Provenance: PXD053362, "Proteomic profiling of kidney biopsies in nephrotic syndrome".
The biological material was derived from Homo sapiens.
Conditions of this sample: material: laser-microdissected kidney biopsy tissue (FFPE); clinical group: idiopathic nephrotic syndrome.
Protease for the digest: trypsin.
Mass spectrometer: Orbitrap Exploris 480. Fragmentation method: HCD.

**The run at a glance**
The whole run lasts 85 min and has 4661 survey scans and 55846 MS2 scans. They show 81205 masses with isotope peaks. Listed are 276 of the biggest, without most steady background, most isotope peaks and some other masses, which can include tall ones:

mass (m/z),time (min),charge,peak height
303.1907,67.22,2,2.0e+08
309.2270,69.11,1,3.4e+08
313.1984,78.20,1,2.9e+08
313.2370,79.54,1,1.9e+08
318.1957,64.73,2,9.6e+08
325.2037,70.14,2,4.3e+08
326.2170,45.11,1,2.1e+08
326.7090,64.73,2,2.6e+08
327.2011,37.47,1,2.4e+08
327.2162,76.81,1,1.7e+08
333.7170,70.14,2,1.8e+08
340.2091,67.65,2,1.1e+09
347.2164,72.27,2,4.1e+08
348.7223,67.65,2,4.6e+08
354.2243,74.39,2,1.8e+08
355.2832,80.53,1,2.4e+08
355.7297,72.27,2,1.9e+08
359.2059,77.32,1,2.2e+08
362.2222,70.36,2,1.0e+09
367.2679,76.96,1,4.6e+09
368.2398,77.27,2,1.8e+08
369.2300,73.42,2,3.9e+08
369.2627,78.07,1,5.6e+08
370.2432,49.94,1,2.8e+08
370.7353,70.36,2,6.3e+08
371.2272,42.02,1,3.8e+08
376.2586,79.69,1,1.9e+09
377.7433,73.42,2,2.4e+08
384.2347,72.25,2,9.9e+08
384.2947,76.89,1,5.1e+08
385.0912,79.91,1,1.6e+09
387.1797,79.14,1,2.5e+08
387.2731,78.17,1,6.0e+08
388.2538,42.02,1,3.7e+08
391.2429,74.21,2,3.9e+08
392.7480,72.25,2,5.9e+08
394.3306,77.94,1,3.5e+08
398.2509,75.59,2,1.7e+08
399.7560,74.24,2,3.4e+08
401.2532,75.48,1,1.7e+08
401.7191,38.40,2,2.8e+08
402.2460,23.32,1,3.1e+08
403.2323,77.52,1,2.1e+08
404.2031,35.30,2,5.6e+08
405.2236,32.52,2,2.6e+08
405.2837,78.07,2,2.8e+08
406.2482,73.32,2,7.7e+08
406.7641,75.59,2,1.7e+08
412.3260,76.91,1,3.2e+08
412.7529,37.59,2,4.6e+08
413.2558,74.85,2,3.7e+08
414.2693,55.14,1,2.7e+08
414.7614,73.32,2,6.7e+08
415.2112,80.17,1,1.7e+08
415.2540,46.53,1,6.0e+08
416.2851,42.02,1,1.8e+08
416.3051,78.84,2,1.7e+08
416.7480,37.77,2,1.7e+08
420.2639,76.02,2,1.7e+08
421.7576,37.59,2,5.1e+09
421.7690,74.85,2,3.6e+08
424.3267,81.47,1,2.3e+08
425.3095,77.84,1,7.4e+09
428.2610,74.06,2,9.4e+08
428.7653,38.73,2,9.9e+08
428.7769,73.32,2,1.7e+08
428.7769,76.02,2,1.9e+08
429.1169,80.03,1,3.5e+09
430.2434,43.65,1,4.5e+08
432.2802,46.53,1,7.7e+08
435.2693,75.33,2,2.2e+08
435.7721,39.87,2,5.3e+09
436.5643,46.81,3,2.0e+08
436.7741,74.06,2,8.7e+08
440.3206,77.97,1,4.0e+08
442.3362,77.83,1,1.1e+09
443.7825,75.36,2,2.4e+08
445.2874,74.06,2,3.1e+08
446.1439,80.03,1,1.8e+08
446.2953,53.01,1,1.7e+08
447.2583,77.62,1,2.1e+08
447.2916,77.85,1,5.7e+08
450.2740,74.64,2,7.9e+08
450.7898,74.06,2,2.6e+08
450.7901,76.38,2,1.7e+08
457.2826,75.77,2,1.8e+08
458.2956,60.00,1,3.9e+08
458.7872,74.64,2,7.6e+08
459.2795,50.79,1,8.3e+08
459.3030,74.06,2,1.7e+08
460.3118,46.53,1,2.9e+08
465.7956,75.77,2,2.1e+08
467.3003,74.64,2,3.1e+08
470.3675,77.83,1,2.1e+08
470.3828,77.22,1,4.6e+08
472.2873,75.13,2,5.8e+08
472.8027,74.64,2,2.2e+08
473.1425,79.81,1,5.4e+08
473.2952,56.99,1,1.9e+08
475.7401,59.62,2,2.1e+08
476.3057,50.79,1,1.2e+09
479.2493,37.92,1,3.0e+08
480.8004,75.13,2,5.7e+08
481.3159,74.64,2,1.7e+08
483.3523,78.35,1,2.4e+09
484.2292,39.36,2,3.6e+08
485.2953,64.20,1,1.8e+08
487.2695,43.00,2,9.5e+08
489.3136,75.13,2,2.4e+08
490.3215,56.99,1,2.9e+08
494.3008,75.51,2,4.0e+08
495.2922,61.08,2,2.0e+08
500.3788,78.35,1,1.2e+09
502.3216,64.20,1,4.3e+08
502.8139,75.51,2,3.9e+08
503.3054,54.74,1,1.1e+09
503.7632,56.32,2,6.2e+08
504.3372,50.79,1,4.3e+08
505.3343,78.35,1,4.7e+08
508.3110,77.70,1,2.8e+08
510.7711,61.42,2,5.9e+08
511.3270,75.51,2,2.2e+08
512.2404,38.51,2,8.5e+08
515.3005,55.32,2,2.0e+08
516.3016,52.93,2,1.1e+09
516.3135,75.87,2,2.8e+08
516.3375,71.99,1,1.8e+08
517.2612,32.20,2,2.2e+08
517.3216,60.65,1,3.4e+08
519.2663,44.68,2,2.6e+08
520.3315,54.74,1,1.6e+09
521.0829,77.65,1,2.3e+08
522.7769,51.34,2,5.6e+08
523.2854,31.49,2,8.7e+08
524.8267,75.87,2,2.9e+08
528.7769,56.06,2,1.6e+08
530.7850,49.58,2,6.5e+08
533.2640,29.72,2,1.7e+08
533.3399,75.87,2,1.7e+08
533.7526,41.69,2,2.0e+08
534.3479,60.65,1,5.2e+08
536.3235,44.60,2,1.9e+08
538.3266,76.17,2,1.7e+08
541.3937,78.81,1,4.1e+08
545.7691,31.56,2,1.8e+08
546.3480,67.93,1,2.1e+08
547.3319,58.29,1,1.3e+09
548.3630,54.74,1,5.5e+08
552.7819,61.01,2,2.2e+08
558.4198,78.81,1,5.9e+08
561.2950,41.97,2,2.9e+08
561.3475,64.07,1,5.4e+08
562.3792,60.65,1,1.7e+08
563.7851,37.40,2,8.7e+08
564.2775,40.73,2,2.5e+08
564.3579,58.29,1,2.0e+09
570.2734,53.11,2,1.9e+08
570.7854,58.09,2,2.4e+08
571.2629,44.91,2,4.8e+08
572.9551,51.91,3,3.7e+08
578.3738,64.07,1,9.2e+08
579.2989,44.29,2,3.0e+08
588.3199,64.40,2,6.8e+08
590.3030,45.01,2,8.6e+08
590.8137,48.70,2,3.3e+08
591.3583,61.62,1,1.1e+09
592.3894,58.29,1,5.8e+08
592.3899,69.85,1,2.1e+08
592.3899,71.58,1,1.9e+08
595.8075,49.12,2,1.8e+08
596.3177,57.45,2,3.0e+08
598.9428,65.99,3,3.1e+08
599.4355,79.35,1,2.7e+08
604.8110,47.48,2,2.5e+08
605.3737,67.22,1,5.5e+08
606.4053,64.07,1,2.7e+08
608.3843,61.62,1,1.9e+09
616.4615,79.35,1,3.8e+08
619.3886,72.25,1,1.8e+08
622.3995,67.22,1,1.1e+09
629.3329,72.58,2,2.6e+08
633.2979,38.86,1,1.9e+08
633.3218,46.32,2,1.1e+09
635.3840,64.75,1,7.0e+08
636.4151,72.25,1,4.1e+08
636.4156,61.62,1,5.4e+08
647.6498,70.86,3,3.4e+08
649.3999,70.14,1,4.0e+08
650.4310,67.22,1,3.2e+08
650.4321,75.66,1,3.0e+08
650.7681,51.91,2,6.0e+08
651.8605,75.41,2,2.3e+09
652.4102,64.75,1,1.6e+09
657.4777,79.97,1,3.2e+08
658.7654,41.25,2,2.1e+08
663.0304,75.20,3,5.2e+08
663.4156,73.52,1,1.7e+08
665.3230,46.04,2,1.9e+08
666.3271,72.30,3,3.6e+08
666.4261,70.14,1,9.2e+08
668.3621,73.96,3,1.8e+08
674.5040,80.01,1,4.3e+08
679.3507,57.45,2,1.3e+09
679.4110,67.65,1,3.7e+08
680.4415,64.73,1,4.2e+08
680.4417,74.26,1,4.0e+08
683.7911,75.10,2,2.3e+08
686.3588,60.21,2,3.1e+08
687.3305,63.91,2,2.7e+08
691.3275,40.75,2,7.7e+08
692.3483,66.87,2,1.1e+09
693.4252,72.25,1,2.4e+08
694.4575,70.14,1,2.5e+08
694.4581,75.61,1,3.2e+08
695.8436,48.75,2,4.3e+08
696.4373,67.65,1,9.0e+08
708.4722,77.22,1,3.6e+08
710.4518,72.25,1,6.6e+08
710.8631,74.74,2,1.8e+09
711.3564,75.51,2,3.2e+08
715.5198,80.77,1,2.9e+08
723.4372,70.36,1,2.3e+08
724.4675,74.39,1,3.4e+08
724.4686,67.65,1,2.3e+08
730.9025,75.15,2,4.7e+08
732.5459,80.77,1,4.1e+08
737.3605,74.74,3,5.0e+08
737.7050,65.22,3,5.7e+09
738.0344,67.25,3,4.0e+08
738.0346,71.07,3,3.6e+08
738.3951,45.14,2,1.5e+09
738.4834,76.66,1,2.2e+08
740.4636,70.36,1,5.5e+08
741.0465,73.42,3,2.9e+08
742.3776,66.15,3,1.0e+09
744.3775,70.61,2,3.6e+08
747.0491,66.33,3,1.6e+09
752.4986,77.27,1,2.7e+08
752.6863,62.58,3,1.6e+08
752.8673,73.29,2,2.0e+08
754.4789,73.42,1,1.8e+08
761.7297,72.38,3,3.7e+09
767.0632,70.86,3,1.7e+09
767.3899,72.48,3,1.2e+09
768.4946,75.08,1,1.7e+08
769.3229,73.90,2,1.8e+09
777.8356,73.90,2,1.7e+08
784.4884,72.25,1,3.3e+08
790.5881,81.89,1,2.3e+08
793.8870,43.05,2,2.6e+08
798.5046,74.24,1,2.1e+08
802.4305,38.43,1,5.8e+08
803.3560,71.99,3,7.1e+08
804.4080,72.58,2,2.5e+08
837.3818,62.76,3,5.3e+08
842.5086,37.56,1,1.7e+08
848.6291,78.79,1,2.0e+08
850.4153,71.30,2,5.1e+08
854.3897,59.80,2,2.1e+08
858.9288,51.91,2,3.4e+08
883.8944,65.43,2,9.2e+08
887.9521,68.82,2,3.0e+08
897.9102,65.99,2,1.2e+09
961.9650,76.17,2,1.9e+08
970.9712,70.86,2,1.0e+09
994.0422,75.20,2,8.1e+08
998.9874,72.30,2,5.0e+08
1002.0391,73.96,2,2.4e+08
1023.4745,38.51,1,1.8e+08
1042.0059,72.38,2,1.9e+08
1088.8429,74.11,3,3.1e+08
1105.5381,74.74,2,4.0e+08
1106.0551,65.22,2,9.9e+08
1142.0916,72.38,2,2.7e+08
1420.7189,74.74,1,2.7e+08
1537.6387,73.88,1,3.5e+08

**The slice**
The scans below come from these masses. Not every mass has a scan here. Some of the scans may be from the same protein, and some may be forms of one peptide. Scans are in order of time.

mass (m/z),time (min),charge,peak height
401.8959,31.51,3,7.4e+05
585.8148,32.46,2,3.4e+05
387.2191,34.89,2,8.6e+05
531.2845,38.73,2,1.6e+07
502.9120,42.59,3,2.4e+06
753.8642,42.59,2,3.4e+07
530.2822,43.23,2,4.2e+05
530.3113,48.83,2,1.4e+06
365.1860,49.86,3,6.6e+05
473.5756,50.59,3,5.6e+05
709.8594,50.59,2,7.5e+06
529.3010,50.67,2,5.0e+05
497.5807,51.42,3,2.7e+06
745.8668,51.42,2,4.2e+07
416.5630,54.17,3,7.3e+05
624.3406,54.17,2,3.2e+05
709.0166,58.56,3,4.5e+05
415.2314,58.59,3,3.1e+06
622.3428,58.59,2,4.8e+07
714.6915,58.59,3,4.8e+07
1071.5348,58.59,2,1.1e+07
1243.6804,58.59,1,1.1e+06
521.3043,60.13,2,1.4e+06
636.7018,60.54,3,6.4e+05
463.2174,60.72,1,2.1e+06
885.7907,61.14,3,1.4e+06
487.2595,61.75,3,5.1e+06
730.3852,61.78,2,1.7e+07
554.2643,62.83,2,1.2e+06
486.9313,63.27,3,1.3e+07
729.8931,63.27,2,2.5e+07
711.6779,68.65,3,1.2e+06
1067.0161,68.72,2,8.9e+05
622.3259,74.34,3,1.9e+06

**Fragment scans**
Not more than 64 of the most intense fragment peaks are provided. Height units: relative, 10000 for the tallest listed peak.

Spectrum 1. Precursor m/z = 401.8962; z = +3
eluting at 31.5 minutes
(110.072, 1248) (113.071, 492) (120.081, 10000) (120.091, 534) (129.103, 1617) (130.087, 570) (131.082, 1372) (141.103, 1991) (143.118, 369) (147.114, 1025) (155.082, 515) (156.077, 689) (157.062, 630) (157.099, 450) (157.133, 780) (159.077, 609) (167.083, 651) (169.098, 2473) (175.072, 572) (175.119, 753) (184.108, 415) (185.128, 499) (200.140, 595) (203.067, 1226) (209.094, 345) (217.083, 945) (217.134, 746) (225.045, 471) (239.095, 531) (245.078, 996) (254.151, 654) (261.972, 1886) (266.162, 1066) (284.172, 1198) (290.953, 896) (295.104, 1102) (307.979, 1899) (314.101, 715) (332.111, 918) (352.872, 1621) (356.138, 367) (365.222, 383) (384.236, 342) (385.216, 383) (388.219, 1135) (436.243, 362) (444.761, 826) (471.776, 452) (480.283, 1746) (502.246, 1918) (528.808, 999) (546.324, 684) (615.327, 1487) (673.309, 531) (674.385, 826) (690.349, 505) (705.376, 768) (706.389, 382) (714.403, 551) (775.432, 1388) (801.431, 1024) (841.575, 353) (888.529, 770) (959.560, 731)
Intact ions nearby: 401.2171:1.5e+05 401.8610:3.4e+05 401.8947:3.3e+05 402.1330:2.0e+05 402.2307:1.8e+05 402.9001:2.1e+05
Candidate: FPALTQEQK[Methyl]K (low, 60%); alternatively FPALTQE[Methyl]QKK (very low, 30%)
Positional isomers that this scan does not fully resolve.
Fragment ions (best match):
- 147.114: y(1)
- 546.324: y(4)
- 674.385: y(5)
- 775.432: y(6)
- 388.219: y(6)(2+)
- 888.529: y(7)
- 444.761: y(7)(2+)
- 959.560: y(8)
- 480.283: y(8)(2+)
- 528.808: y(9)(2+)
- 352.872: y(9)(3+)
- 129.103: y(1)-H2O
- 130.087: y(1)-NH3
- 436.243: y(7)-NH3(2+)
- 471.776: y(8)-NH3(2+)
- 217.134: a(2)
- 120.081: F immonium

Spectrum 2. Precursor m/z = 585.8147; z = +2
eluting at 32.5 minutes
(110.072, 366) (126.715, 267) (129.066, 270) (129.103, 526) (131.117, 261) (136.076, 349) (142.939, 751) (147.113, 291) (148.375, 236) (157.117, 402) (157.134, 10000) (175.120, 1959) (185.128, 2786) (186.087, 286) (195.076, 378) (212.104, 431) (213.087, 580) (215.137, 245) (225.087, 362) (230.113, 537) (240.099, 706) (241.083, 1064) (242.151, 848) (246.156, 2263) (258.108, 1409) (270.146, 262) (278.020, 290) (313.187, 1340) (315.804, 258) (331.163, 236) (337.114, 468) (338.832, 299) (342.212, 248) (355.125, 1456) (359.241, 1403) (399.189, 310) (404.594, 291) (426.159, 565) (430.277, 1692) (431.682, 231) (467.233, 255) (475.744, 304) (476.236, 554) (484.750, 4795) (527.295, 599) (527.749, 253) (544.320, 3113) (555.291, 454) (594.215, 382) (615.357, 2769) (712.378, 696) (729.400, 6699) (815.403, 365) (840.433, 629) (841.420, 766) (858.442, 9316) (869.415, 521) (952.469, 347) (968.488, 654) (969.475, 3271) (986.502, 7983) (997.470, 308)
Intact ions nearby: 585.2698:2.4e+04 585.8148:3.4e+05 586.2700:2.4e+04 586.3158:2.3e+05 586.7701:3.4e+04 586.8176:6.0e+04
Candidate: AIQENANALAR (high, 99%)
Fragment ions:
- 175.120: y(1)
- 246.156: y(2)
- 359.241: y(3)
- 430.277: y(4)
- 544.320: y(5)
- 615.357: y(6)
- 729.400: y(7)
- 858.442: y(8)
- 986.502: y(9)
- 185.128: b(2)
- 313.187: b(3)
- 342.212: y(3)-NH3
- 527.295: y(5)-NH3
- 712.378: y(7)-NH3
- 840.433: y(8)-H2O
- 841.420: y(8)-NH3
- 968.488: y(9)-H2O
- 969.475: y(9)-NH3
- 484.750: y(9)-H2O(2+)
- 157.134: a(2)
- 186.087: int(NA)
- 230.113: int(QE-CO)
- 240.099: int(QE-H2O)
- 242.151: int(IQ)
- 258.108: int(QE)

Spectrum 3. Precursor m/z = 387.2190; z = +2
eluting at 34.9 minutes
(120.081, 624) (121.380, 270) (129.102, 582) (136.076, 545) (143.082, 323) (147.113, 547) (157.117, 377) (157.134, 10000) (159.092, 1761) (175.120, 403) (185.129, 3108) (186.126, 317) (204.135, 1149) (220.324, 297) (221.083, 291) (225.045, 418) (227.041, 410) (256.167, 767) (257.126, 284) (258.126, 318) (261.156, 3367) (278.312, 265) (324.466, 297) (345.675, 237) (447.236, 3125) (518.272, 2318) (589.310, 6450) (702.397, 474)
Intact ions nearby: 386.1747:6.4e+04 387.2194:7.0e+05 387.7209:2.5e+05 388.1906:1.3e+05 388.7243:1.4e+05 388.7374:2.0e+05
Candidate: ALAAWGGK (high, 99%)
Fragment ions:
- 147.113: y(1)
- 204.135: y(2)
- 261.156: y(3)
- 447.236: y(4)
- 518.272: y(5)
- 589.310: y(6)
- 702.397: y(7)
- 185.129: b(2)
- 256.167: b(3)
- 129.102: y(1)-H2O
- 186.126: y(2)-H2O
- 157.134: a(2)
- 143.082: int(AA)
- 258.126: int(AW)
- 159.092: W immonium

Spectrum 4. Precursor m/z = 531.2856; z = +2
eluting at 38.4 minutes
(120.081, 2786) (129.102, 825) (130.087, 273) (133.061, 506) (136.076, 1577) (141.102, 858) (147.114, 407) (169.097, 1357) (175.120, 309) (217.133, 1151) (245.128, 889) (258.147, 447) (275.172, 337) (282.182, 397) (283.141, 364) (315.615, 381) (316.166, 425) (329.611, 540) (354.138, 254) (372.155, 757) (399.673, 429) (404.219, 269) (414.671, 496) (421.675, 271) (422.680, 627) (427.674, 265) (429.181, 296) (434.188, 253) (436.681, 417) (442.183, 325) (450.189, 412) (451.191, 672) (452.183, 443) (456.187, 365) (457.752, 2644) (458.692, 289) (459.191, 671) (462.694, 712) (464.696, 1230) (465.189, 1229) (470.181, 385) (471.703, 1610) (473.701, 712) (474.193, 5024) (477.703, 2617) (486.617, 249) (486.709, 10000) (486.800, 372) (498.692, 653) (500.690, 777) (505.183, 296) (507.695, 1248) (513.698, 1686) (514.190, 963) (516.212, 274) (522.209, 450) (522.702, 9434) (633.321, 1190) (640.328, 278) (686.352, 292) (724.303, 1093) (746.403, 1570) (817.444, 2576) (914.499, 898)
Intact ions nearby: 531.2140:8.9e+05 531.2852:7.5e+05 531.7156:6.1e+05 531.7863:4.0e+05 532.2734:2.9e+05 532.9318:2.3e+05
Candidate: FPALTQEQK (high, 99%)
Fragment ions:
- 147.114: y(1)
- 275.172: y(2)
- 404.219: y(3)
- 633.321: y(5)
- 746.403: y(6)
- 817.444: y(7)
- 914.499: y(8)
- 457.752: y(8)(2+)
- 245.128: b(2)
- 316.166: b(3)
- 129.102: y(1)-H2O
- 130.087: y(1)-NH3
- 258.147: y(2)-NH3
- 217.133: a(2)
- 282.182: int(PAL)
- 640.328: int(PALTQE)
- 120.081: F immonium

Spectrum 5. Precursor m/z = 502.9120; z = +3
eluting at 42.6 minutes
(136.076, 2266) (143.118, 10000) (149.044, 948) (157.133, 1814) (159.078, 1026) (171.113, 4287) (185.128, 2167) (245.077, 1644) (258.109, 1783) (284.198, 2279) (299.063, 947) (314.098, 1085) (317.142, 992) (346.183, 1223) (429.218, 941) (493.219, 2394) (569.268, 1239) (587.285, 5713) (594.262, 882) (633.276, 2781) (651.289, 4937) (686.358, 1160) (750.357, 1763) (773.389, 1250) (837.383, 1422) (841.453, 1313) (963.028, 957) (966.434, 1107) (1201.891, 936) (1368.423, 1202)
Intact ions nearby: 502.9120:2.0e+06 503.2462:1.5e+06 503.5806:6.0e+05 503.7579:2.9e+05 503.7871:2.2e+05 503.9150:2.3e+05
Candidate: GILAADESVGTM[Oxidation]GNR (high, 99%)
Fragment ions:
- 346.183: y(3)
- 493.219: y(4)
- 594.262: y(5)
- 651.289: y(6)
- 750.357: y(7)
- 837.383: y(8)
- 966.434: y(9)
- 171.113: b(2)
- 284.198: b(3)
- 429.218: y(4)-CH4SO
- 633.276: y(6)-H2O
- 317.142: y(6)-H2O(2+)
- 686.358: y(7)-CH4SO
- 773.389: y(8)-CH4SO
- 143.118: a(2)
- 157.133: int(LA-CO)
- 159.078: int(GT)
- 185.128: int(LA)
- 245.077: int(DE)
- 258.109: int(AAD)

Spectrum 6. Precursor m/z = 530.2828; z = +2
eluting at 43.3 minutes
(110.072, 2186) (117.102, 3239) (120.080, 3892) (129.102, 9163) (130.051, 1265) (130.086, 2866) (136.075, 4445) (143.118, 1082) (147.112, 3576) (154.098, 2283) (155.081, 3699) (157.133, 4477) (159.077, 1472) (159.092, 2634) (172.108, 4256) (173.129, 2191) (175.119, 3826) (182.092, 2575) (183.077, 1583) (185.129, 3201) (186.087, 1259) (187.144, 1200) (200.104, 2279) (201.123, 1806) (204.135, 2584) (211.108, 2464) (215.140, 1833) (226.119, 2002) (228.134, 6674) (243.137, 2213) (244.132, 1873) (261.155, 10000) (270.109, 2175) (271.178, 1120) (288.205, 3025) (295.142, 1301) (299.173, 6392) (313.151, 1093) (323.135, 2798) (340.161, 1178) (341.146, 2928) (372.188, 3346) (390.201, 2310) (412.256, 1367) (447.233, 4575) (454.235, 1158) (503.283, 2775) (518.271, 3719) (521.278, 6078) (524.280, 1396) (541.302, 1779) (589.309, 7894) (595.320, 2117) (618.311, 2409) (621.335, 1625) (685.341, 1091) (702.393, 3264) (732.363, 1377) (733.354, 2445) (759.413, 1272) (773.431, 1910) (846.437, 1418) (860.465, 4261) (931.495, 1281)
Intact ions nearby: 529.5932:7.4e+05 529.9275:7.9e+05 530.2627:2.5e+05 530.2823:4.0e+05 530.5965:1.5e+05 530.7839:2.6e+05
Against scan 3, this peptide measures about 286.13 Da heavier. Shared peaks include that scan's y(1), y(2), y(3), y(4), y(5), y(6) and y(7).
Candidate: QASALAAWGGK (high, 99%)
Fragment ions:
- 147.112: y(1)
- 204.135: y(2)
- 261.155: y(3)
- 447.233: y(4)
- 518.271: y(5)
- 589.309: y(6)
- 702.393: y(7)
- 773.431: y(8)
- 860.465: y(9)
- 931.495: y(10)
- 200.104: b(2)
- 129.102: y(1)-H2O
- 130.086: y(1)-NH3
- 244.132: y(3)-NH3
- 182.092: b(2)-H2O
- 183.077: b(2)-NH3
- 270.109: b(3)-NH3
- 340.161: b(4)-H2O
- 341.146: b(4)-NH3
- 454.235: b(5)-NH3
- 524.280: b(6)-H2O
- 595.320: b(7)-H2O
- 172.108: a(2)
- 521.278: prec-H2O(2+)
- 157.133: int(AL-CO)
- 159.077: int(AS)
- 185.129: int(AL)
- 159.092: W immonium

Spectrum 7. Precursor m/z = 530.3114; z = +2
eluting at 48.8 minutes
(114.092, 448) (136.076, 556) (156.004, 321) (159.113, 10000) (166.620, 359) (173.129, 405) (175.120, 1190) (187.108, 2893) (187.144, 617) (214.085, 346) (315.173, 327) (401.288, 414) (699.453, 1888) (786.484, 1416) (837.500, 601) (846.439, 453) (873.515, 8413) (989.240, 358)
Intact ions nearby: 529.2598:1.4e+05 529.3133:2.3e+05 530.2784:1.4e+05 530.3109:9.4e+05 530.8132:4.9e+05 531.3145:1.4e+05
Candidate: SVSSGIQLIR (high, 99%)
Fragment ions:
- 175.120: y(1)
- 401.288: y(3)
- 699.453: y(6)
- 786.484: y(7)
- 873.515: y(8)
- 187.108: b(2)
- 159.113: a(2)

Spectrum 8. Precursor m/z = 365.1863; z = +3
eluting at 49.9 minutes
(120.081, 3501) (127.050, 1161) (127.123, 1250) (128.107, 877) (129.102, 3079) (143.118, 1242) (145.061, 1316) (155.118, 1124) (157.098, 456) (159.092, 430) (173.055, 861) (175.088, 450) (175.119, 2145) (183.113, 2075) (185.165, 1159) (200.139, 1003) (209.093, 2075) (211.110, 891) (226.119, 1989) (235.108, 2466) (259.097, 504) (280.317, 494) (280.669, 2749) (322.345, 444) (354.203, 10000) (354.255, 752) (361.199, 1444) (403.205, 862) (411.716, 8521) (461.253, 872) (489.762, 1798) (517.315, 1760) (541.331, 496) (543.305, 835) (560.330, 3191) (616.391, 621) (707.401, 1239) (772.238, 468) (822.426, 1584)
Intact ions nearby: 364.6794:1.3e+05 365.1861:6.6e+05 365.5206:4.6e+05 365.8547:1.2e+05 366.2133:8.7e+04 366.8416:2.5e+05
Candidate: DGVDFGK[Methyl]WR (fairly high, 90%)
Fragment ions:
- 175.119: y(1)
- 361.199: y(2)
- 560.330: y(4)
- 280.669: y(4)(2+)
- 707.401: y(5)
- 354.203: y(5)(2+)
- 822.426: y(6)
- 411.716: y(6)(2+)
- 461.253: y(7)(2+)
- 489.762: y(8)(2+)
- 173.055: b(2)
- 543.305: y(4)-NH3
- 403.205: y(6)-NH3(2+)
- 145.061: a(2)
- 129.102: int(GV-CO)
- 157.098: int(GV)
- 200.139: int(GK[Methyl])
- 120.081: F immonium
- 159.092: W immonium

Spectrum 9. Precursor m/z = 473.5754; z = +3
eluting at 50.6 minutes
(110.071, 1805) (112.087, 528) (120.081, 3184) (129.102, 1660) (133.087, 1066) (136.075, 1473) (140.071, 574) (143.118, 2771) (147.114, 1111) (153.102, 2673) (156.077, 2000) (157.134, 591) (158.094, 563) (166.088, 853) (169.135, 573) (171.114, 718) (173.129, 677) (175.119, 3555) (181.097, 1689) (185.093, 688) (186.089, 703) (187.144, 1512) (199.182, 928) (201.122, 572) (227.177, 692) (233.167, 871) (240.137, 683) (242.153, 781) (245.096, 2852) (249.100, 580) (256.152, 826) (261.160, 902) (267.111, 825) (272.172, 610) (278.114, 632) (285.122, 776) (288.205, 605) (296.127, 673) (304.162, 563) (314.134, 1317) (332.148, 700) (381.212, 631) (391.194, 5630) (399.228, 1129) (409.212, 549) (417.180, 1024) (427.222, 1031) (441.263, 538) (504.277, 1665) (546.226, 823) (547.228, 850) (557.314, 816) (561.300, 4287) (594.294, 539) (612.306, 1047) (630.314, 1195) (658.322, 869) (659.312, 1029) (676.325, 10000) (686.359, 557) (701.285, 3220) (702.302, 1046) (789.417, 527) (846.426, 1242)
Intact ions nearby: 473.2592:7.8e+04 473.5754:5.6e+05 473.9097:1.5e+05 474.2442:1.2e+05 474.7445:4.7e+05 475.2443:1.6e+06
Candidate: ETTIQGLDGLSER (high, 99%)
Fragment ions:
- 175.119: y(1)
- 304.162: y(2)
- 391.194: y(3)
- 504.277: y(4)
- 561.300: y(5)
- 676.325: y(6)
- 789.417: y(7)
- 846.426: y(8)
- 332.148: b(3)
- 630.314: b(6)
- 158.094: y(1)-NH3
- 658.322: y(6)-H2O
- 314.134: b(3)-H2O
- 427.222: b(4)-H2O
- 612.306: b(6)-H2O
- 143.118: int(GL-CO)
- 171.114: int(GL)
- 173.129: int(LS-CO)
- 186.089: int(QG)
- 201.122: int(LS)
- 242.153: int(IQ)
- 112.087: R-NH3 immonium

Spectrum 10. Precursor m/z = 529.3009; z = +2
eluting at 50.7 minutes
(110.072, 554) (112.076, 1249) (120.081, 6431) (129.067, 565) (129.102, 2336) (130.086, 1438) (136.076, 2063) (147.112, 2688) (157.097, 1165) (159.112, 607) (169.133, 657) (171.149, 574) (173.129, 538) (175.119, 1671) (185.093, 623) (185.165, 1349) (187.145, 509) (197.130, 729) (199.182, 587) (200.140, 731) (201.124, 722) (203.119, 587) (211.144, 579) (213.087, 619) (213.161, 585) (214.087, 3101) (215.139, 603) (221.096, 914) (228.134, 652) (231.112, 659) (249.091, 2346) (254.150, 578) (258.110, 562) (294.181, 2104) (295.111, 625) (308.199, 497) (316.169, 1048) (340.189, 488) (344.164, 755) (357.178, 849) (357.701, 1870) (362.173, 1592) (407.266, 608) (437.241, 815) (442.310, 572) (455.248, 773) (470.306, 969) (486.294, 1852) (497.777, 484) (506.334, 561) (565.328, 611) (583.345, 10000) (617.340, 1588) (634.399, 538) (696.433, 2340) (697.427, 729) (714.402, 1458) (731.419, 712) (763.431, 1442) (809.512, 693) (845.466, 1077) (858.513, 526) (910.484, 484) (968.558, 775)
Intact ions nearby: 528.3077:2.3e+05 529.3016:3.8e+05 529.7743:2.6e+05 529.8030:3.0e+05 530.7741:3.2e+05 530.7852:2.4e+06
Candidate: M[Oxidation]TILPPLEK (high, 99%)
Fragment ions:
- 147.112: y(1)
- 486.294: y(4)
- 583.345: y(5)
- 696.433: y(6)
- 809.512: y(7)
- 249.091: b(2)
- 362.173: b(3)
- 129.102: y(1)-H2O
- 130.086: y(1)-NH3
- 565.328: y(5)-H2O
- 185.093: b(2)-CH4SO
- 344.164: b(3)-H2O
- 221.096: a(2)
- 308.199: int(LPP)
- 340.189: int(PLE)
- 437.241: int(PPLE)

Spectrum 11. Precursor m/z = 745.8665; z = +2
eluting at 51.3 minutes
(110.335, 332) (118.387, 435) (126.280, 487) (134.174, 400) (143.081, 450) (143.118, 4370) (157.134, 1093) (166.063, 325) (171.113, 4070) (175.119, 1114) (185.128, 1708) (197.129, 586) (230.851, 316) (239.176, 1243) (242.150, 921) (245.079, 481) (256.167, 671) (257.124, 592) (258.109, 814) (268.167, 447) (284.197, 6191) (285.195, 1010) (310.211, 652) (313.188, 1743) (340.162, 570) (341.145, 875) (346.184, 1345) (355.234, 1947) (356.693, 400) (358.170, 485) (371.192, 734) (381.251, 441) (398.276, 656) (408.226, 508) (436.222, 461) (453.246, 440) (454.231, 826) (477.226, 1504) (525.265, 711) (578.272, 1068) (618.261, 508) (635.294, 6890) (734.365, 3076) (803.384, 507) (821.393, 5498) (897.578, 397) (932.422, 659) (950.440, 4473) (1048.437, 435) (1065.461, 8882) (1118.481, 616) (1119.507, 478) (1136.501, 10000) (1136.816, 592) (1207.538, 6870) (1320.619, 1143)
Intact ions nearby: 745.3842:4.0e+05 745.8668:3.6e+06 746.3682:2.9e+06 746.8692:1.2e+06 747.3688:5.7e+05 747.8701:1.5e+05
Against scan 5, the neutral mass is about 16.00 Da lighter. The peaks in common include scan 5's b(2), b(3) and y(3). Shifted by that mass: that scan's y(4) to 477.226, y(5) to 578.272, y(6) to 635.294, y(7) to 734.365, y(8) to 821.393.
Candidate: GILAADESVGTMGNR (high, 99%)
Fragment ions:
- 175.119: y(1)
- 346.184: y(3)
- 477.226: y(4)
- 578.272: y(5)
- 635.294: y(6)
- 734.365: y(7)
- 821.393: y(8)
- 950.440: y(9)
- 1065.461: y(10)
- 1136.501: y(11)
- 1207.538: y(12)
- 1320.619: y(13)
- 171.113: b(2)
- 284.197: b(3)
- 355.234: b(4)
- 618.261: y(6)-NH3
- 803.384: y(8)-H2O
- 932.422: y(9)-H2O
- 1048.437: y(10)-NH3
- 1118.481: y(11)-H2O
- 143.118: a(2)
- 143.081: int(AA)
- 157.134: int(LA-CO)
- 185.128: int(LA)
- 245.079: int(DE)
- 256.167: int(LAA)
- 258.109: int(AAD)
- 371.192: int(LAAD)

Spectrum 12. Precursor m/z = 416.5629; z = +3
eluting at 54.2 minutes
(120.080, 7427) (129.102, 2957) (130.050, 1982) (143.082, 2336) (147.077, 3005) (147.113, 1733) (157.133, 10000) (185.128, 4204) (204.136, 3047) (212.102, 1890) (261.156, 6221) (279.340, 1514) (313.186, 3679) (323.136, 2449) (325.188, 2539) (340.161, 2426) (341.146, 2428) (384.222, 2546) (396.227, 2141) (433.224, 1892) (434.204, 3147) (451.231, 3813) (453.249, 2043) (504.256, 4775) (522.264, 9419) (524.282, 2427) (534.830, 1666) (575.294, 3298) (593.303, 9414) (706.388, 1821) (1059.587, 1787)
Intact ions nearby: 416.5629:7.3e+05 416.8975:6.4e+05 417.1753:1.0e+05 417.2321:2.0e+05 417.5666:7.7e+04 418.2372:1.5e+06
Compared with scan 6, this peptide measures about 188.12 Da heavier. The peaks in common include scan 6's y(1), y(2) and y(3). Moved by the same mass: scan 6's y(5) to 706.388 (y(7) here).
Candidate: ALQASALAAW[Trp->Kynurenin]GGK (fairly high, 90%)
Fragment ions:
- 147.113: y(1)
- 204.136: y(2)
- 261.156: y(3)
- 451.231: y(4)
- 522.264: y(5)
- 593.303: y(6)
- 706.388: y(7)
- 185.128: b(2)
- 313.186: b(3)
- 384.222: b(4)
- 129.102: y(1)-H2O
- 434.204: y(4)-NH3
- 453.249: b(5)-H2O
- 524.282: b(6)-H2O
- 157.133: a(2)
- 143.082: int(AA)

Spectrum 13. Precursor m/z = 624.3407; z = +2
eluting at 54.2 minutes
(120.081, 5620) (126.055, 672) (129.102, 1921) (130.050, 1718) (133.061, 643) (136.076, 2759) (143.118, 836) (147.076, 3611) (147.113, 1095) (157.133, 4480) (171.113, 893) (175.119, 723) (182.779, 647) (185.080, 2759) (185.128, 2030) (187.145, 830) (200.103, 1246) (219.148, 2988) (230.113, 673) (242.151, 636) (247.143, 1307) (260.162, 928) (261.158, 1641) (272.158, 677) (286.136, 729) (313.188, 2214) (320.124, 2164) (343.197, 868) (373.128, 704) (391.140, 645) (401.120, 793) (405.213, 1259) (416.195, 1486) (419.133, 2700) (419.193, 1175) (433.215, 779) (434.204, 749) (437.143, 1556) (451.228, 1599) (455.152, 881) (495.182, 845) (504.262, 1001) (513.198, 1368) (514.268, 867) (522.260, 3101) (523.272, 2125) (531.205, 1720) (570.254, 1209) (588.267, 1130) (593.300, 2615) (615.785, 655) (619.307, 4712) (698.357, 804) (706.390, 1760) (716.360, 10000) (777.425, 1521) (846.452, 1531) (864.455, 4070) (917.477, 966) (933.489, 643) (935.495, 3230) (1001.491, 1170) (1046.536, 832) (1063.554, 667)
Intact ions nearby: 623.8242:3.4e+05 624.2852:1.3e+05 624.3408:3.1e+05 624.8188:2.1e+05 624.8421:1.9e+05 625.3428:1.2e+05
The same neutral mass as scan 12, in a different charge state and at about the same time. Shared peaks include that scan's b(2), b(3), y(1), y(3), y(4), y(5), y(6) and y(7).
Candidate: ALQASALAAW[Trp->Kynurenin]GGK (fairly high, 90%)
Fragment ions:
- 147.113: y(1)
- 261.158: y(3)
- 451.228: y(4)
- 522.260: y(5)
- 593.300: y(6)
- 706.390: y(7)
- 777.425: y(8)
- 864.455: y(9)
- 935.495: y(10)
- 1063.554: y(11)
- 185.128: b(2)
- 313.188: b(3)
- 129.102: y(1)-H2O
- 434.204: y(4)-NH3
- 846.452: y(9)-H2O
- 917.477: y(10)-H2O
- 1046.536: y(11)-NH3
- 523.272: y(11)-H2O(2+)
- 157.133: a(2)
- 230.113: int(ASA)
- 272.158: int(SAL)
- 343.197: int(ASAL)

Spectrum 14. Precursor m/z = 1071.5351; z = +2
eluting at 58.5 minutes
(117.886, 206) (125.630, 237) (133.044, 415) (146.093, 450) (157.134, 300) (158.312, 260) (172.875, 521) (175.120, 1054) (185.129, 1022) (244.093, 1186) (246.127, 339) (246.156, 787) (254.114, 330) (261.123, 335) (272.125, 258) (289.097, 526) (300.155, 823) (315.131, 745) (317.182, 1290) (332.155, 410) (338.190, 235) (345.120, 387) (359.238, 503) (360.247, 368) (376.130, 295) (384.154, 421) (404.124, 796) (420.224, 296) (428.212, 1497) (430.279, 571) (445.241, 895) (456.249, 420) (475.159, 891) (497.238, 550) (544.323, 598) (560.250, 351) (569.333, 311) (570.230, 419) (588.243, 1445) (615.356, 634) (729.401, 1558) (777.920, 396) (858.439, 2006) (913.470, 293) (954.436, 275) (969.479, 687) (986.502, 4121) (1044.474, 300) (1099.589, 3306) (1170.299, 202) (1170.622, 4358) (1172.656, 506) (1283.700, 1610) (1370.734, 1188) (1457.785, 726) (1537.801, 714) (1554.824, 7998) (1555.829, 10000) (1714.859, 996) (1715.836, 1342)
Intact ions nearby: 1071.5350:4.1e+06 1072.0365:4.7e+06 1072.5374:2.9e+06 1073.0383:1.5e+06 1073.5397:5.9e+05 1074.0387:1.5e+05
Relative to scan 2, the neutral mass is about 971.44 Da heavier. Shared peaks include that scan's y(2), y(3), y(4), y(5), y(6), y(7), y(8) and y(9).
Candidate: IADQC[Carbamidomethyl]PSSLAIQENANALAR (high, 99%)
Fragment ions:
- 175.120: y(1)
- 246.156: y(2)
- 359.238: y(3)
- 430.279: y(4)
- 544.323: y(5)
- 615.356: y(6)
- 729.401: y(7)
- 858.439: y(8)
- 986.502: y(9)
- 1099.589: y(10)
- 1170.622: y(11)
- 1283.700: y(12)
- 1370.734: y(13)
- 1457.785: y(14)
- 1554.824: y(15)
- 777.920: y(15)(2+)
- 1714.859: y(16)
- 185.129: b(2)
- 300.155: b(3)
- 428.212: b(4)
- 588.243: b(5)
- 969.479: y(9)-NH3
- 1537.801: y(15)-NH3
- 570.230: b(5)-H2O
- 954.436: b(9)-H2O
- 157.134: a(2)
- 560.250: a(5)
- 244.093: int(DQ)
- 254.114: int(PSS-H2O)
- 272.125: int(PSS)
- 289.097: int(QC[Carbamidomethyl])
- 315.131: int(ADQ)
- 345.120: int(C[Carbamidomethyl]PS)
- 404.124: int(DQC[Carbamidomethyl])
- 475.159: int(ADQC[Carbamidomethyl])
- 569.333: int(PSSLAI)
- 133.044: C(cam) immonium
- 1555.829: y(15)+i

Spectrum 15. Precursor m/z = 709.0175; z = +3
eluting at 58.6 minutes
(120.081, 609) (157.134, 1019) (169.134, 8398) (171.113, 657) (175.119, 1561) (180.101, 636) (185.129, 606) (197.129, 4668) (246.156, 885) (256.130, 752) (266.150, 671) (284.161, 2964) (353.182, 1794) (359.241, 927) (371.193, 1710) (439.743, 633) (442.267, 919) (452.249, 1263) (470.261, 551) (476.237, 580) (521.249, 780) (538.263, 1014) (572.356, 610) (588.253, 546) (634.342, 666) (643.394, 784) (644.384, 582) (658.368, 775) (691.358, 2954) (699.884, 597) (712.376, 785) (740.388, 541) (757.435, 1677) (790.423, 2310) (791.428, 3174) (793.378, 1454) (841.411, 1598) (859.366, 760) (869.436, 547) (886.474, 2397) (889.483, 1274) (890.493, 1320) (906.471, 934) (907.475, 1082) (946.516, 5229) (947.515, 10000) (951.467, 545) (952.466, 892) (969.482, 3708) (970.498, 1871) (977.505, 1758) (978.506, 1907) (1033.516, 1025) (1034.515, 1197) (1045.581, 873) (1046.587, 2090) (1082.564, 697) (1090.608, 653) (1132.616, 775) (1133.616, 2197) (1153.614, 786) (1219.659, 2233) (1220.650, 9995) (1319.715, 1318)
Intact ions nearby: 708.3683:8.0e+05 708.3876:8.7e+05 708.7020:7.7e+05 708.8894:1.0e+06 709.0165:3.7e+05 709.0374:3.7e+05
Candidate: IADQC[Carbamidomethyl]PSSLAIQEN[Ammonia-loss]ANALAR (very low, 20%); alternatively IADQC[Carbamidomethyl]PSSLAIQENAN[Ammonia-loss]ALAR (very low, 20%); alternatively something unlisted (low, 60%)
Positional isomers that this scan does not fully resolve.
Fragment ions (best match):
- 175.119: y(1)
- 246.156: y(2)
- 359.241: y(3)
- 712.376: y(7)
- 841.411: y(8)
- 969.482: y(9)
- 1082.564: y(10)
- 1153.614: y(11)
- 185.129: b(2)
- 588.253: b(5)
- 859.366: b(8)
- 951.467: y(9)-H2O
- 952.466: y(9)-NH3
- 476.237: y(9)-H2O(2+)
- 157.134: a(2)

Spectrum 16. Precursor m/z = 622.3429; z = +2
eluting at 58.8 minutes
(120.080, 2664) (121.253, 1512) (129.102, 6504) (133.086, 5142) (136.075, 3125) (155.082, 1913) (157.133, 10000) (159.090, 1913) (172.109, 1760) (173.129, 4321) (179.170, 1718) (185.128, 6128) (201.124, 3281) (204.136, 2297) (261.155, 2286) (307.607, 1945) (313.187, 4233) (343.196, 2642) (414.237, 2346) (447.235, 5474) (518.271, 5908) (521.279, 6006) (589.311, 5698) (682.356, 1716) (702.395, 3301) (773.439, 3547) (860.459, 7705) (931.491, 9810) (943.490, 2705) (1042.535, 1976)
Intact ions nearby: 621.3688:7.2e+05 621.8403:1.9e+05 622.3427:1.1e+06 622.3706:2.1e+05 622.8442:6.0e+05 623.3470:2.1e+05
Against scan 13, this peptide measures about 4.00 Da lighter. Shared peaks include that scan's b(2), b(3) and y(3). Shifted by that mass: scan 13's y(4) to 447.235, y(5) to 518.271, y(6) to 589.311, y(7) to 702.395, y(8) to 773.439.
Candidate: ALQASALAAWGGK (high, 99%)
Fragment ions:
- 204.136: y(2)
- 261.155: y(3)
- 447.235: y(4)
- 518.271: y(5)
- 589.311: y(6)
- 702.395: y(7)
- 773.439: y(8)
- 860.459: y(9)
- 931.491: y(10)
- 185.128: b(2)
- 313.187: b(3)
- 129.102: y(1)-H2O
- 1042.535: y(11)-NH3
- 521.279: y(11)-H2O(2+)
- 157.133: a(2)
- 343.196: int(ASAL)
- 159.090: W immonium

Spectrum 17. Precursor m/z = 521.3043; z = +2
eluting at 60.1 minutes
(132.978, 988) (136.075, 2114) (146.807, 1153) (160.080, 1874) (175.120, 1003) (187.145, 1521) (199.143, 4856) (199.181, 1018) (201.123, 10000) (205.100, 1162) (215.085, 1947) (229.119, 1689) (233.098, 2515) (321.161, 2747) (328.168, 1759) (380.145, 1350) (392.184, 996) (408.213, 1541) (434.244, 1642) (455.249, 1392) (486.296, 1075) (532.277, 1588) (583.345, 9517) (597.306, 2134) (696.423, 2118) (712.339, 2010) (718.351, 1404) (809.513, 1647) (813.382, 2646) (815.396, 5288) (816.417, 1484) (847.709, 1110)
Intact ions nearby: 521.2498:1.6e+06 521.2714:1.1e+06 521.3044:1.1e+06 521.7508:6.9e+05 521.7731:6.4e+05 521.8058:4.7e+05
Relative to scan 10, this peptide measures about 15.99 Da lighter. Recurring here: scan 10's y(4), y(5), y(6) and y(7). Shifted by that mass: that scan's b(2) to 233.098.
Candidate: MTILPPLEK (high, 99%)
Fragment ions:
- 486.296: y(4)
- 583.345: y(5)
- 696.423: y(6)
- 809.513: y(7)
- 233.098: b(2)
- 215.085: b(2)-H2O
- 328.168: b(3)-H2O
- 205.100: a(2)

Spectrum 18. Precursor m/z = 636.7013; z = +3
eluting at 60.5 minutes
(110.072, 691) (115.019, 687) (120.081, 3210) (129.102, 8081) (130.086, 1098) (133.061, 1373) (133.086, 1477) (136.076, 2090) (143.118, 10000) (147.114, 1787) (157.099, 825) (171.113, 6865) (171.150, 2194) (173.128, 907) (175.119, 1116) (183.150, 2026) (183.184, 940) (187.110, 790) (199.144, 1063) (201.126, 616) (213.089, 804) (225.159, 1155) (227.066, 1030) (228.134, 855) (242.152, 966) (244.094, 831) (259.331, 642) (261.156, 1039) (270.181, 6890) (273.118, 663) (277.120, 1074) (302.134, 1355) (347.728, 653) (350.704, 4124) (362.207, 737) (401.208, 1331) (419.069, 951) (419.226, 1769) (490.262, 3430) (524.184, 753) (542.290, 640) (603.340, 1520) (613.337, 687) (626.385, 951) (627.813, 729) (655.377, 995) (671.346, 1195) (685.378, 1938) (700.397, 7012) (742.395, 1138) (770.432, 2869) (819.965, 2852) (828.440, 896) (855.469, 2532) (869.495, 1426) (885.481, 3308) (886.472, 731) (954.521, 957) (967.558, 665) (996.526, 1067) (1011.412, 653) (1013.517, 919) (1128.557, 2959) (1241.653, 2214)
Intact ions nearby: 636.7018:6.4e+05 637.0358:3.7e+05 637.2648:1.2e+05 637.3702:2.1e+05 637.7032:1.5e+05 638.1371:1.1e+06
Candidate: GIVVGIKLDQGGAPLAGTNK (high, 99%)
Fragment ions:
- 147.114: y(1)
- 261.156: y(2)
- 362.207: y(3)
- 419.226: y(4)
- 490.262: y(5)
- 603.340: y(6)
- 700.397: y(7)
- 350.704: y(7)(2+)
- 885.481: y(10)
- 1128.557: y(12)
- 1241.653: y(13)
- 685.378: y(14)(2+)
- 770.432: y(16)(2+)
- 819.965: y(17)(2+)
- 869.495: y(18)(2+)
- 171.113: b(2)
- 270.181: b(3)
- 129.102: y(1)-H2O
- 130.086: y(1)-NH3
- 996.526: y(11)-NH3
- 143.118: a(2)
- 157.099: int(VG)
- 171.150: int(VV-CO)
- 199.144: int(VV)
- 242.152: int(LAG)
- 244.094: int(DQ)
- 273.118: int(GTN)

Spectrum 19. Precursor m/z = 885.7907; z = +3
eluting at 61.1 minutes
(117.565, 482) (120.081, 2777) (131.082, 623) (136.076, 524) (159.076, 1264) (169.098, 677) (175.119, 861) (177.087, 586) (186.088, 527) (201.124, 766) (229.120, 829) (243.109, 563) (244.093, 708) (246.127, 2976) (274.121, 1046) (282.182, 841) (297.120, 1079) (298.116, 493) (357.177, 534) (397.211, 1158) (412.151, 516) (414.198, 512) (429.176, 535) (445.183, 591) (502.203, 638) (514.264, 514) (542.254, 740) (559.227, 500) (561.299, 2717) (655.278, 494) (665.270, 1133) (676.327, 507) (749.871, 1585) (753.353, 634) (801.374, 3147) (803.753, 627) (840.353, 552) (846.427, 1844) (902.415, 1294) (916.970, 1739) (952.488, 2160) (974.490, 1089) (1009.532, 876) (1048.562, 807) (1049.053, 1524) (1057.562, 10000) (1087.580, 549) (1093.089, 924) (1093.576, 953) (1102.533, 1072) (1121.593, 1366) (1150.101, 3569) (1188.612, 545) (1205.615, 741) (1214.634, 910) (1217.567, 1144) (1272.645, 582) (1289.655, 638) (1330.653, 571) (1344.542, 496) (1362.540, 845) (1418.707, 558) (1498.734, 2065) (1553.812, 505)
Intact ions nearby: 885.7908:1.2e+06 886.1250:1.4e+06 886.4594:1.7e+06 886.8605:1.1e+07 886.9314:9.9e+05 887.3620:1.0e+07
Relative to scan 9, the neutral mass is about 1236.65 Da heavier. The peaks in common include that scan's y(1), y(5), y(6) and y(8).
Candidate: LDQGGAPLAGTNK[Methyl]ETTIQGLDGLSER (medium, 80%); alternatively something unlisted (very low, 20%)
Fragment ions:
- 175.119: y(1)
- 561.299: y(5)
- 676.327: y(6)
- 846.427: y(8)
- 974.490: y(9)
- 1087.580: y(10)
- 1188.612: y(11)
- 1289.655: y(12)
- 1418.707: y(13)
- 916.970: y(17)(2+)
- 952.488: y(18)(2+)
- 1057.562: y(20)(2+)
- 1093.089: y(21)(2+)
- 1121.593: y(22)(2+)
- 1150.101: y(23)(2+)
- 229.120: b(2)
- 357.177: b(3)
- 414.198: b(4)
- 542.254: b(6)
- 1272.645: y(12)-NH3
- 1048.562: y(20)-H2O(2+)
- 1049.053: y(20)-NH3(2+)
- 1205.615: y(24)-NH3(2+)
- 201.124: a(2)
- 514.264: a(6)
- 131.082: int(GT-CO)
- 159.076: int(GT)
- 169.098: int(AP)
- 186.088: int(QG)
- 243.109: int(QGG)
- 244.093: int(DQ)
- 282.182: int(APL)

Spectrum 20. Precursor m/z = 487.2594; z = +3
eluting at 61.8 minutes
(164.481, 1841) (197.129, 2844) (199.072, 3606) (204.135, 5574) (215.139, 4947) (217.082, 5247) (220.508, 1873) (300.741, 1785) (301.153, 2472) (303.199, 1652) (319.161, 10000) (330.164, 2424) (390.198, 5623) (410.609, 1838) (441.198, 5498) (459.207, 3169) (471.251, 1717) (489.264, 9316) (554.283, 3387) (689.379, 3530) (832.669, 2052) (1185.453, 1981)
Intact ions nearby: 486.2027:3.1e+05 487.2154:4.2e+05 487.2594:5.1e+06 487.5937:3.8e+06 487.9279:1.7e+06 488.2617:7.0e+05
Candidate: ELSEIAQSIVAN[Deamidated]GK (high, 99%)
Fragment ions:
- 204.135: y(2)
- 319.161: y(3)
- 390.198: y(4)
- 489.264: y(5)
- 689.379: y(7)
- 330.164: b(3)
- 459.207: b(4)
- 441.198: b(4)-H2O
- 554.283: b(5)-H2O
- 215.139: a(2)
- 199.072: int(SE-H2O)
- 217.082: int(SE)

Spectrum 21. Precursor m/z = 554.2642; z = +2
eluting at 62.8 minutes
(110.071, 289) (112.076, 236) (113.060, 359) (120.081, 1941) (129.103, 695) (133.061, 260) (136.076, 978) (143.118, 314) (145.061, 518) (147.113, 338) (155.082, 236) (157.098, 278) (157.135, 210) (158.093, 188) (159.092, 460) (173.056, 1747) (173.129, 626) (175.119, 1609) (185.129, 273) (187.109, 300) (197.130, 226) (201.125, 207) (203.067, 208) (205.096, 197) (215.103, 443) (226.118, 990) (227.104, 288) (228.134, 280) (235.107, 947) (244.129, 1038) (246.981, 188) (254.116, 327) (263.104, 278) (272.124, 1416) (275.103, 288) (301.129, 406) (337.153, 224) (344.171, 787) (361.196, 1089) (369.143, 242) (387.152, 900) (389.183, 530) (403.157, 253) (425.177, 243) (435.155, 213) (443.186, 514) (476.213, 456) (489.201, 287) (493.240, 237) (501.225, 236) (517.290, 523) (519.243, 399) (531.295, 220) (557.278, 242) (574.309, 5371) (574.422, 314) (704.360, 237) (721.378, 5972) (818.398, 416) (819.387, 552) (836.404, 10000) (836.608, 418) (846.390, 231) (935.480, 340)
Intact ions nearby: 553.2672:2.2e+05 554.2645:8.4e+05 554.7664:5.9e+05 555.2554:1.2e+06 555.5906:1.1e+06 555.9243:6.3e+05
Compared with scan 8, this peptide measures about 13.98 Da heavier. Recurring here: that scan's b(2), y(1) and y(2). Moved by the same mass: that scan's y(4) to 574.309, y(5) to 721.378, y(6) to 836.404.
Candidate: DGVDFGK[Formyl]WR (fairly high, 90%)
Fragment ions:
- 175.119: y(1)
- 361.196: y(2)
- 517.290: y(3)
- 574.309: y(4)
- 721.378: y(5)
- 836.404: y(6)
- 935.480: y(7)
- 173.056: b(2)
- 272.124: b(3)
- 387.152: b(4)
- 158.093: y(1)-NH3
- 344.171: y(2)-NH3
- 557.278: y(4)-NH3
- 818.398: y(6)-H2O
- 819.387: y(6)-NH3
- 254.116: b(3)-H2O
- 369.143: b(4)-H2O
- 145.061: a(2)
- 244.129: a(3)
- 129.103: int(GV-CO)
- 157.098: int(GV)
- 187.109: int(VD-CO)
- 205.096: int(FG)
- 215.103: int(VD)
- 235.107: int(DF-CO)
- 263.104: int(DF)
- 476.213: int(DFGK[Formyl])
- 120.081: F immonium
- 159.092: W immonium

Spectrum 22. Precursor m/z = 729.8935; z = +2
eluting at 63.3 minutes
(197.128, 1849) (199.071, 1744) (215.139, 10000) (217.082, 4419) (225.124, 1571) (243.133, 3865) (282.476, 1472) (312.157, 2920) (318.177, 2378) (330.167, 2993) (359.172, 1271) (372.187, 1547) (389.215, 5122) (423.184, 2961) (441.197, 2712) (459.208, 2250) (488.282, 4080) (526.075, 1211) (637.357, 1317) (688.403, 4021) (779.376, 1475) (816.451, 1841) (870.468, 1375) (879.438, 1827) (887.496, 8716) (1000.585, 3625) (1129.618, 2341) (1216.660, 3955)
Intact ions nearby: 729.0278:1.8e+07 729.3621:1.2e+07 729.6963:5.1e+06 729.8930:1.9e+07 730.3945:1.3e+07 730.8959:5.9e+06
Relative to scan 20, this peptide measures about 0.98 Da lighter. The peaks in common include that scan's b(3) and b(4). Shifted by that mass: that scan's y(3) to 318.177, y(4) to 389.215, y(5) to 488.282, y(7) to 688.403.
Candidate: ELSEIAQSIVANGK (high, 99%)
Fragment ions:
- 318.177: y(3)
- 389.215: y(4)
- 488.282: y(5)
- 688.403: y(7)
- 816.451: y(8)
- 887.496: y(9)
- 1000.585: y(10)
- 1129.618: y(11)
- 1216.660: y(12)
- 243.133: b(2)
- 330.167: b(3)
- 459.208: b(4)
- 372.187: y(4)-NH3
- 870.468: y(9)-NH3
- 225.124: b(2)-H2O
- 312.157: b(3)-H2O
- 441.197: b(4)-H2O
- 215.139: a(2)
- 199.071: int(SE-H2O)
- 217.082: int(SE)

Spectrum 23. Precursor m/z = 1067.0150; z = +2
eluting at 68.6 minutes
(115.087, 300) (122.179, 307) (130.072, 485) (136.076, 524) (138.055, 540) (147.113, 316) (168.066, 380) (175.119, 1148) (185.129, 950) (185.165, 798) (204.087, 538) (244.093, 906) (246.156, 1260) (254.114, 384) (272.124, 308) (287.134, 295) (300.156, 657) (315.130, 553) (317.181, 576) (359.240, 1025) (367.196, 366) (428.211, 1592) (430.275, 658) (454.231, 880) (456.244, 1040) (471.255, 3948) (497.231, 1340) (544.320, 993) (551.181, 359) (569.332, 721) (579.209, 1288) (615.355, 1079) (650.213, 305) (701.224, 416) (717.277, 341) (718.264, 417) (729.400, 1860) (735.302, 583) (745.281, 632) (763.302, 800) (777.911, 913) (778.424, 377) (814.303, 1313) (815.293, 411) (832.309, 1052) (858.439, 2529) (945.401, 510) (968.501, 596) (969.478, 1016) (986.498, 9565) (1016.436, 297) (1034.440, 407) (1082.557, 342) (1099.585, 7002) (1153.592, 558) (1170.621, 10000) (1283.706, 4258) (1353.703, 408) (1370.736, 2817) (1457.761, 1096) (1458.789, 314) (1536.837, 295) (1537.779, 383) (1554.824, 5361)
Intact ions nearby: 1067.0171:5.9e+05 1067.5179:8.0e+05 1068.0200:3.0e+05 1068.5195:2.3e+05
Relative to scan 14, the neutral mass is about 9.04 Da lighter. Recurring here: that scan's y(9), y(10), y(11), y(12), y(13), y(14), y(15) and y(15)(2+). Moved by the same mass: that scan's b(5) to 579.209.
Candidate: IADQC[Trioxidation]PSSLAIQENANALAR (fairly high, 90%)
Fragment ions:
- 175.119: y(1)
- 246.156: y(2)
- 359.240: y(3)
- 430.275: y(4)
- 544.320: y(5)
- 615.355: y(6)
- 729.400: y(7)
- 858.439: y(8)
- 986.498: y(9)
- 1099.585: y(10)
- 1170.621: y(11)
- 1283.706: y(12)
- 1370.736: y(13)
- 1457.761: y(14)
- 1554.824: y(15)
- 777.911: y(15)(2+)
- 185.129: b(2)
- 300.156: b(3)
- 428.211: b(4)
- 579.209: b(5)
- 763.302: b(7)
- 1034.440: b(10)
- 968.501: y(9)-H2O
- 969.478: y(9)-NH3
- 1082.557: y(10)-NH3
- 1153.592: y(11)-NH3
- 1353.703: y(13)-NH3
- 1537.779: y(15)-NH3
- 745.281: b(7)-H2O
- 832.309: b(8)-H2O
- 945.401: b(9)-H2O
- 1016.436: b(10)-H2O
- 735.302: a(7)
- 244.093: int(DQ)
- 254.114: int(PSS-H2O)
- 272.124: int(PSS)
- 315.130: int(ADQ)
- 456.244: int(PSSLA)
- 569.332: int(PSSLAI)

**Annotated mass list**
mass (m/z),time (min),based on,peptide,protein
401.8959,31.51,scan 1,FPALTQEQK[Methyl]K (site uncertain),ALDOB
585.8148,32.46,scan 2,AIQENANALAR,ALDOB
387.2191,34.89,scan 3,ALAAWGGK,ALDOB
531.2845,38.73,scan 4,FPALTQEQK,ALDOB
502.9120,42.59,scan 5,GILAADESVGTM[Oxidation]GNR,ALDOB
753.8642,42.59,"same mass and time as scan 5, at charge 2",GILAADESVGTM[Oxidation]GNR,ALDOB
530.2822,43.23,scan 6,QASALAAWGGK,ALDOB
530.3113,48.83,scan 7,SVSSGIQLIR,GPT
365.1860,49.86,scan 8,DGVDFGK[Methyl]WR,ALDOB
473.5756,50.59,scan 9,ETTIQGLDGLSER,ALDOB
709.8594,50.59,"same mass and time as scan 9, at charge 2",ETTIQGLDGLSER,ALDOB
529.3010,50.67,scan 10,M[Oxidation]TILPPLEK,GPT
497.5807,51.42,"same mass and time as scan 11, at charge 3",GILAADESVGTMGNR,ALDOB
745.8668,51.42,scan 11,GILAADESVGTMGNR,ALDOB
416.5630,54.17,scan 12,ALQASALAAW[Trp->Kynurenin]GGK,ALDOB
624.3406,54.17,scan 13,ALQASALAAW[Trp->Kynurenin]GGK,ALDOB
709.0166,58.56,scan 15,IADQC[Carbamidomethyl]PSSLAIQEN[Ammonia-loss]ANALAR (only a guess),"ALDOB, if the peptide is right"
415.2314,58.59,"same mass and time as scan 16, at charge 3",ALQASALAAWGGK,ALDOB
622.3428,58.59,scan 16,ALQASALAAWGGK,ALDOB
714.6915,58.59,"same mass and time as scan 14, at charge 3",IADQC[Carbamidomethyl]PSSLAIQENANALAR,ALDOB
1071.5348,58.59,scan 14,IADQC[Carbamidomethyl]PSSLAIQENANALAR,ALDOB
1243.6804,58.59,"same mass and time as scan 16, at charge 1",ALQASALAAWGGK,ALDOB
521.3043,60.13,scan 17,MTILPPLEK,GPT
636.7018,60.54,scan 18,GIVVGIKLDQGGAPLAGTNK,ALDOB
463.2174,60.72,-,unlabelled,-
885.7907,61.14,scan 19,LDQGGAPLAGTNK[Methyl]ETTIQGLDGLSER (uncertain),"ALDOB, if the peptide is right"
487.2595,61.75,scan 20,ELSEIAQSIVAN[Deamidated]GK,ALDOB
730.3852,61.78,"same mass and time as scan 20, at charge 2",ELSEIAQSIVAN[Deamidated]GK,ALDOB
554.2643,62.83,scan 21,DGVDFGK[Formyl]WR,ALDOB
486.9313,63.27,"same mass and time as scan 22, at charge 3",ELSEIAQSIVANGK,ALDOB
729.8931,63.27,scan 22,ELSEIAQSIVANGK,ALDOB
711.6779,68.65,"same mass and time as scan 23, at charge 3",IADQC[Trioxidation]PSSLAIQENANALAR,ALDOB
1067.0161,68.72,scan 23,IADQC[Trioxidation]PSSLAIQENANALAR,ALDOB
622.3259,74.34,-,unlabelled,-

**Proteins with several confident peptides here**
- Scans 1, 2, 3, 4, 5, 6, 8, 9, 11, 12, 13, 14, 16, 18, 20, 21, 22 and 23: 12 peptides of Fructose-bisphosphate aldolase B (ALDOB, P05062). These scans cover residues 5-43, 102-134, 141-149, 154-173 and 305-317 of its 364 residues. Scans 15 and 19 may belong here too.
- Scans 7, 10 and 17: 2 peptides of Alanine aminotransferase 1 (GPT, P24298). These scans cover residues 124-133 and 468-476 of its 496 residues.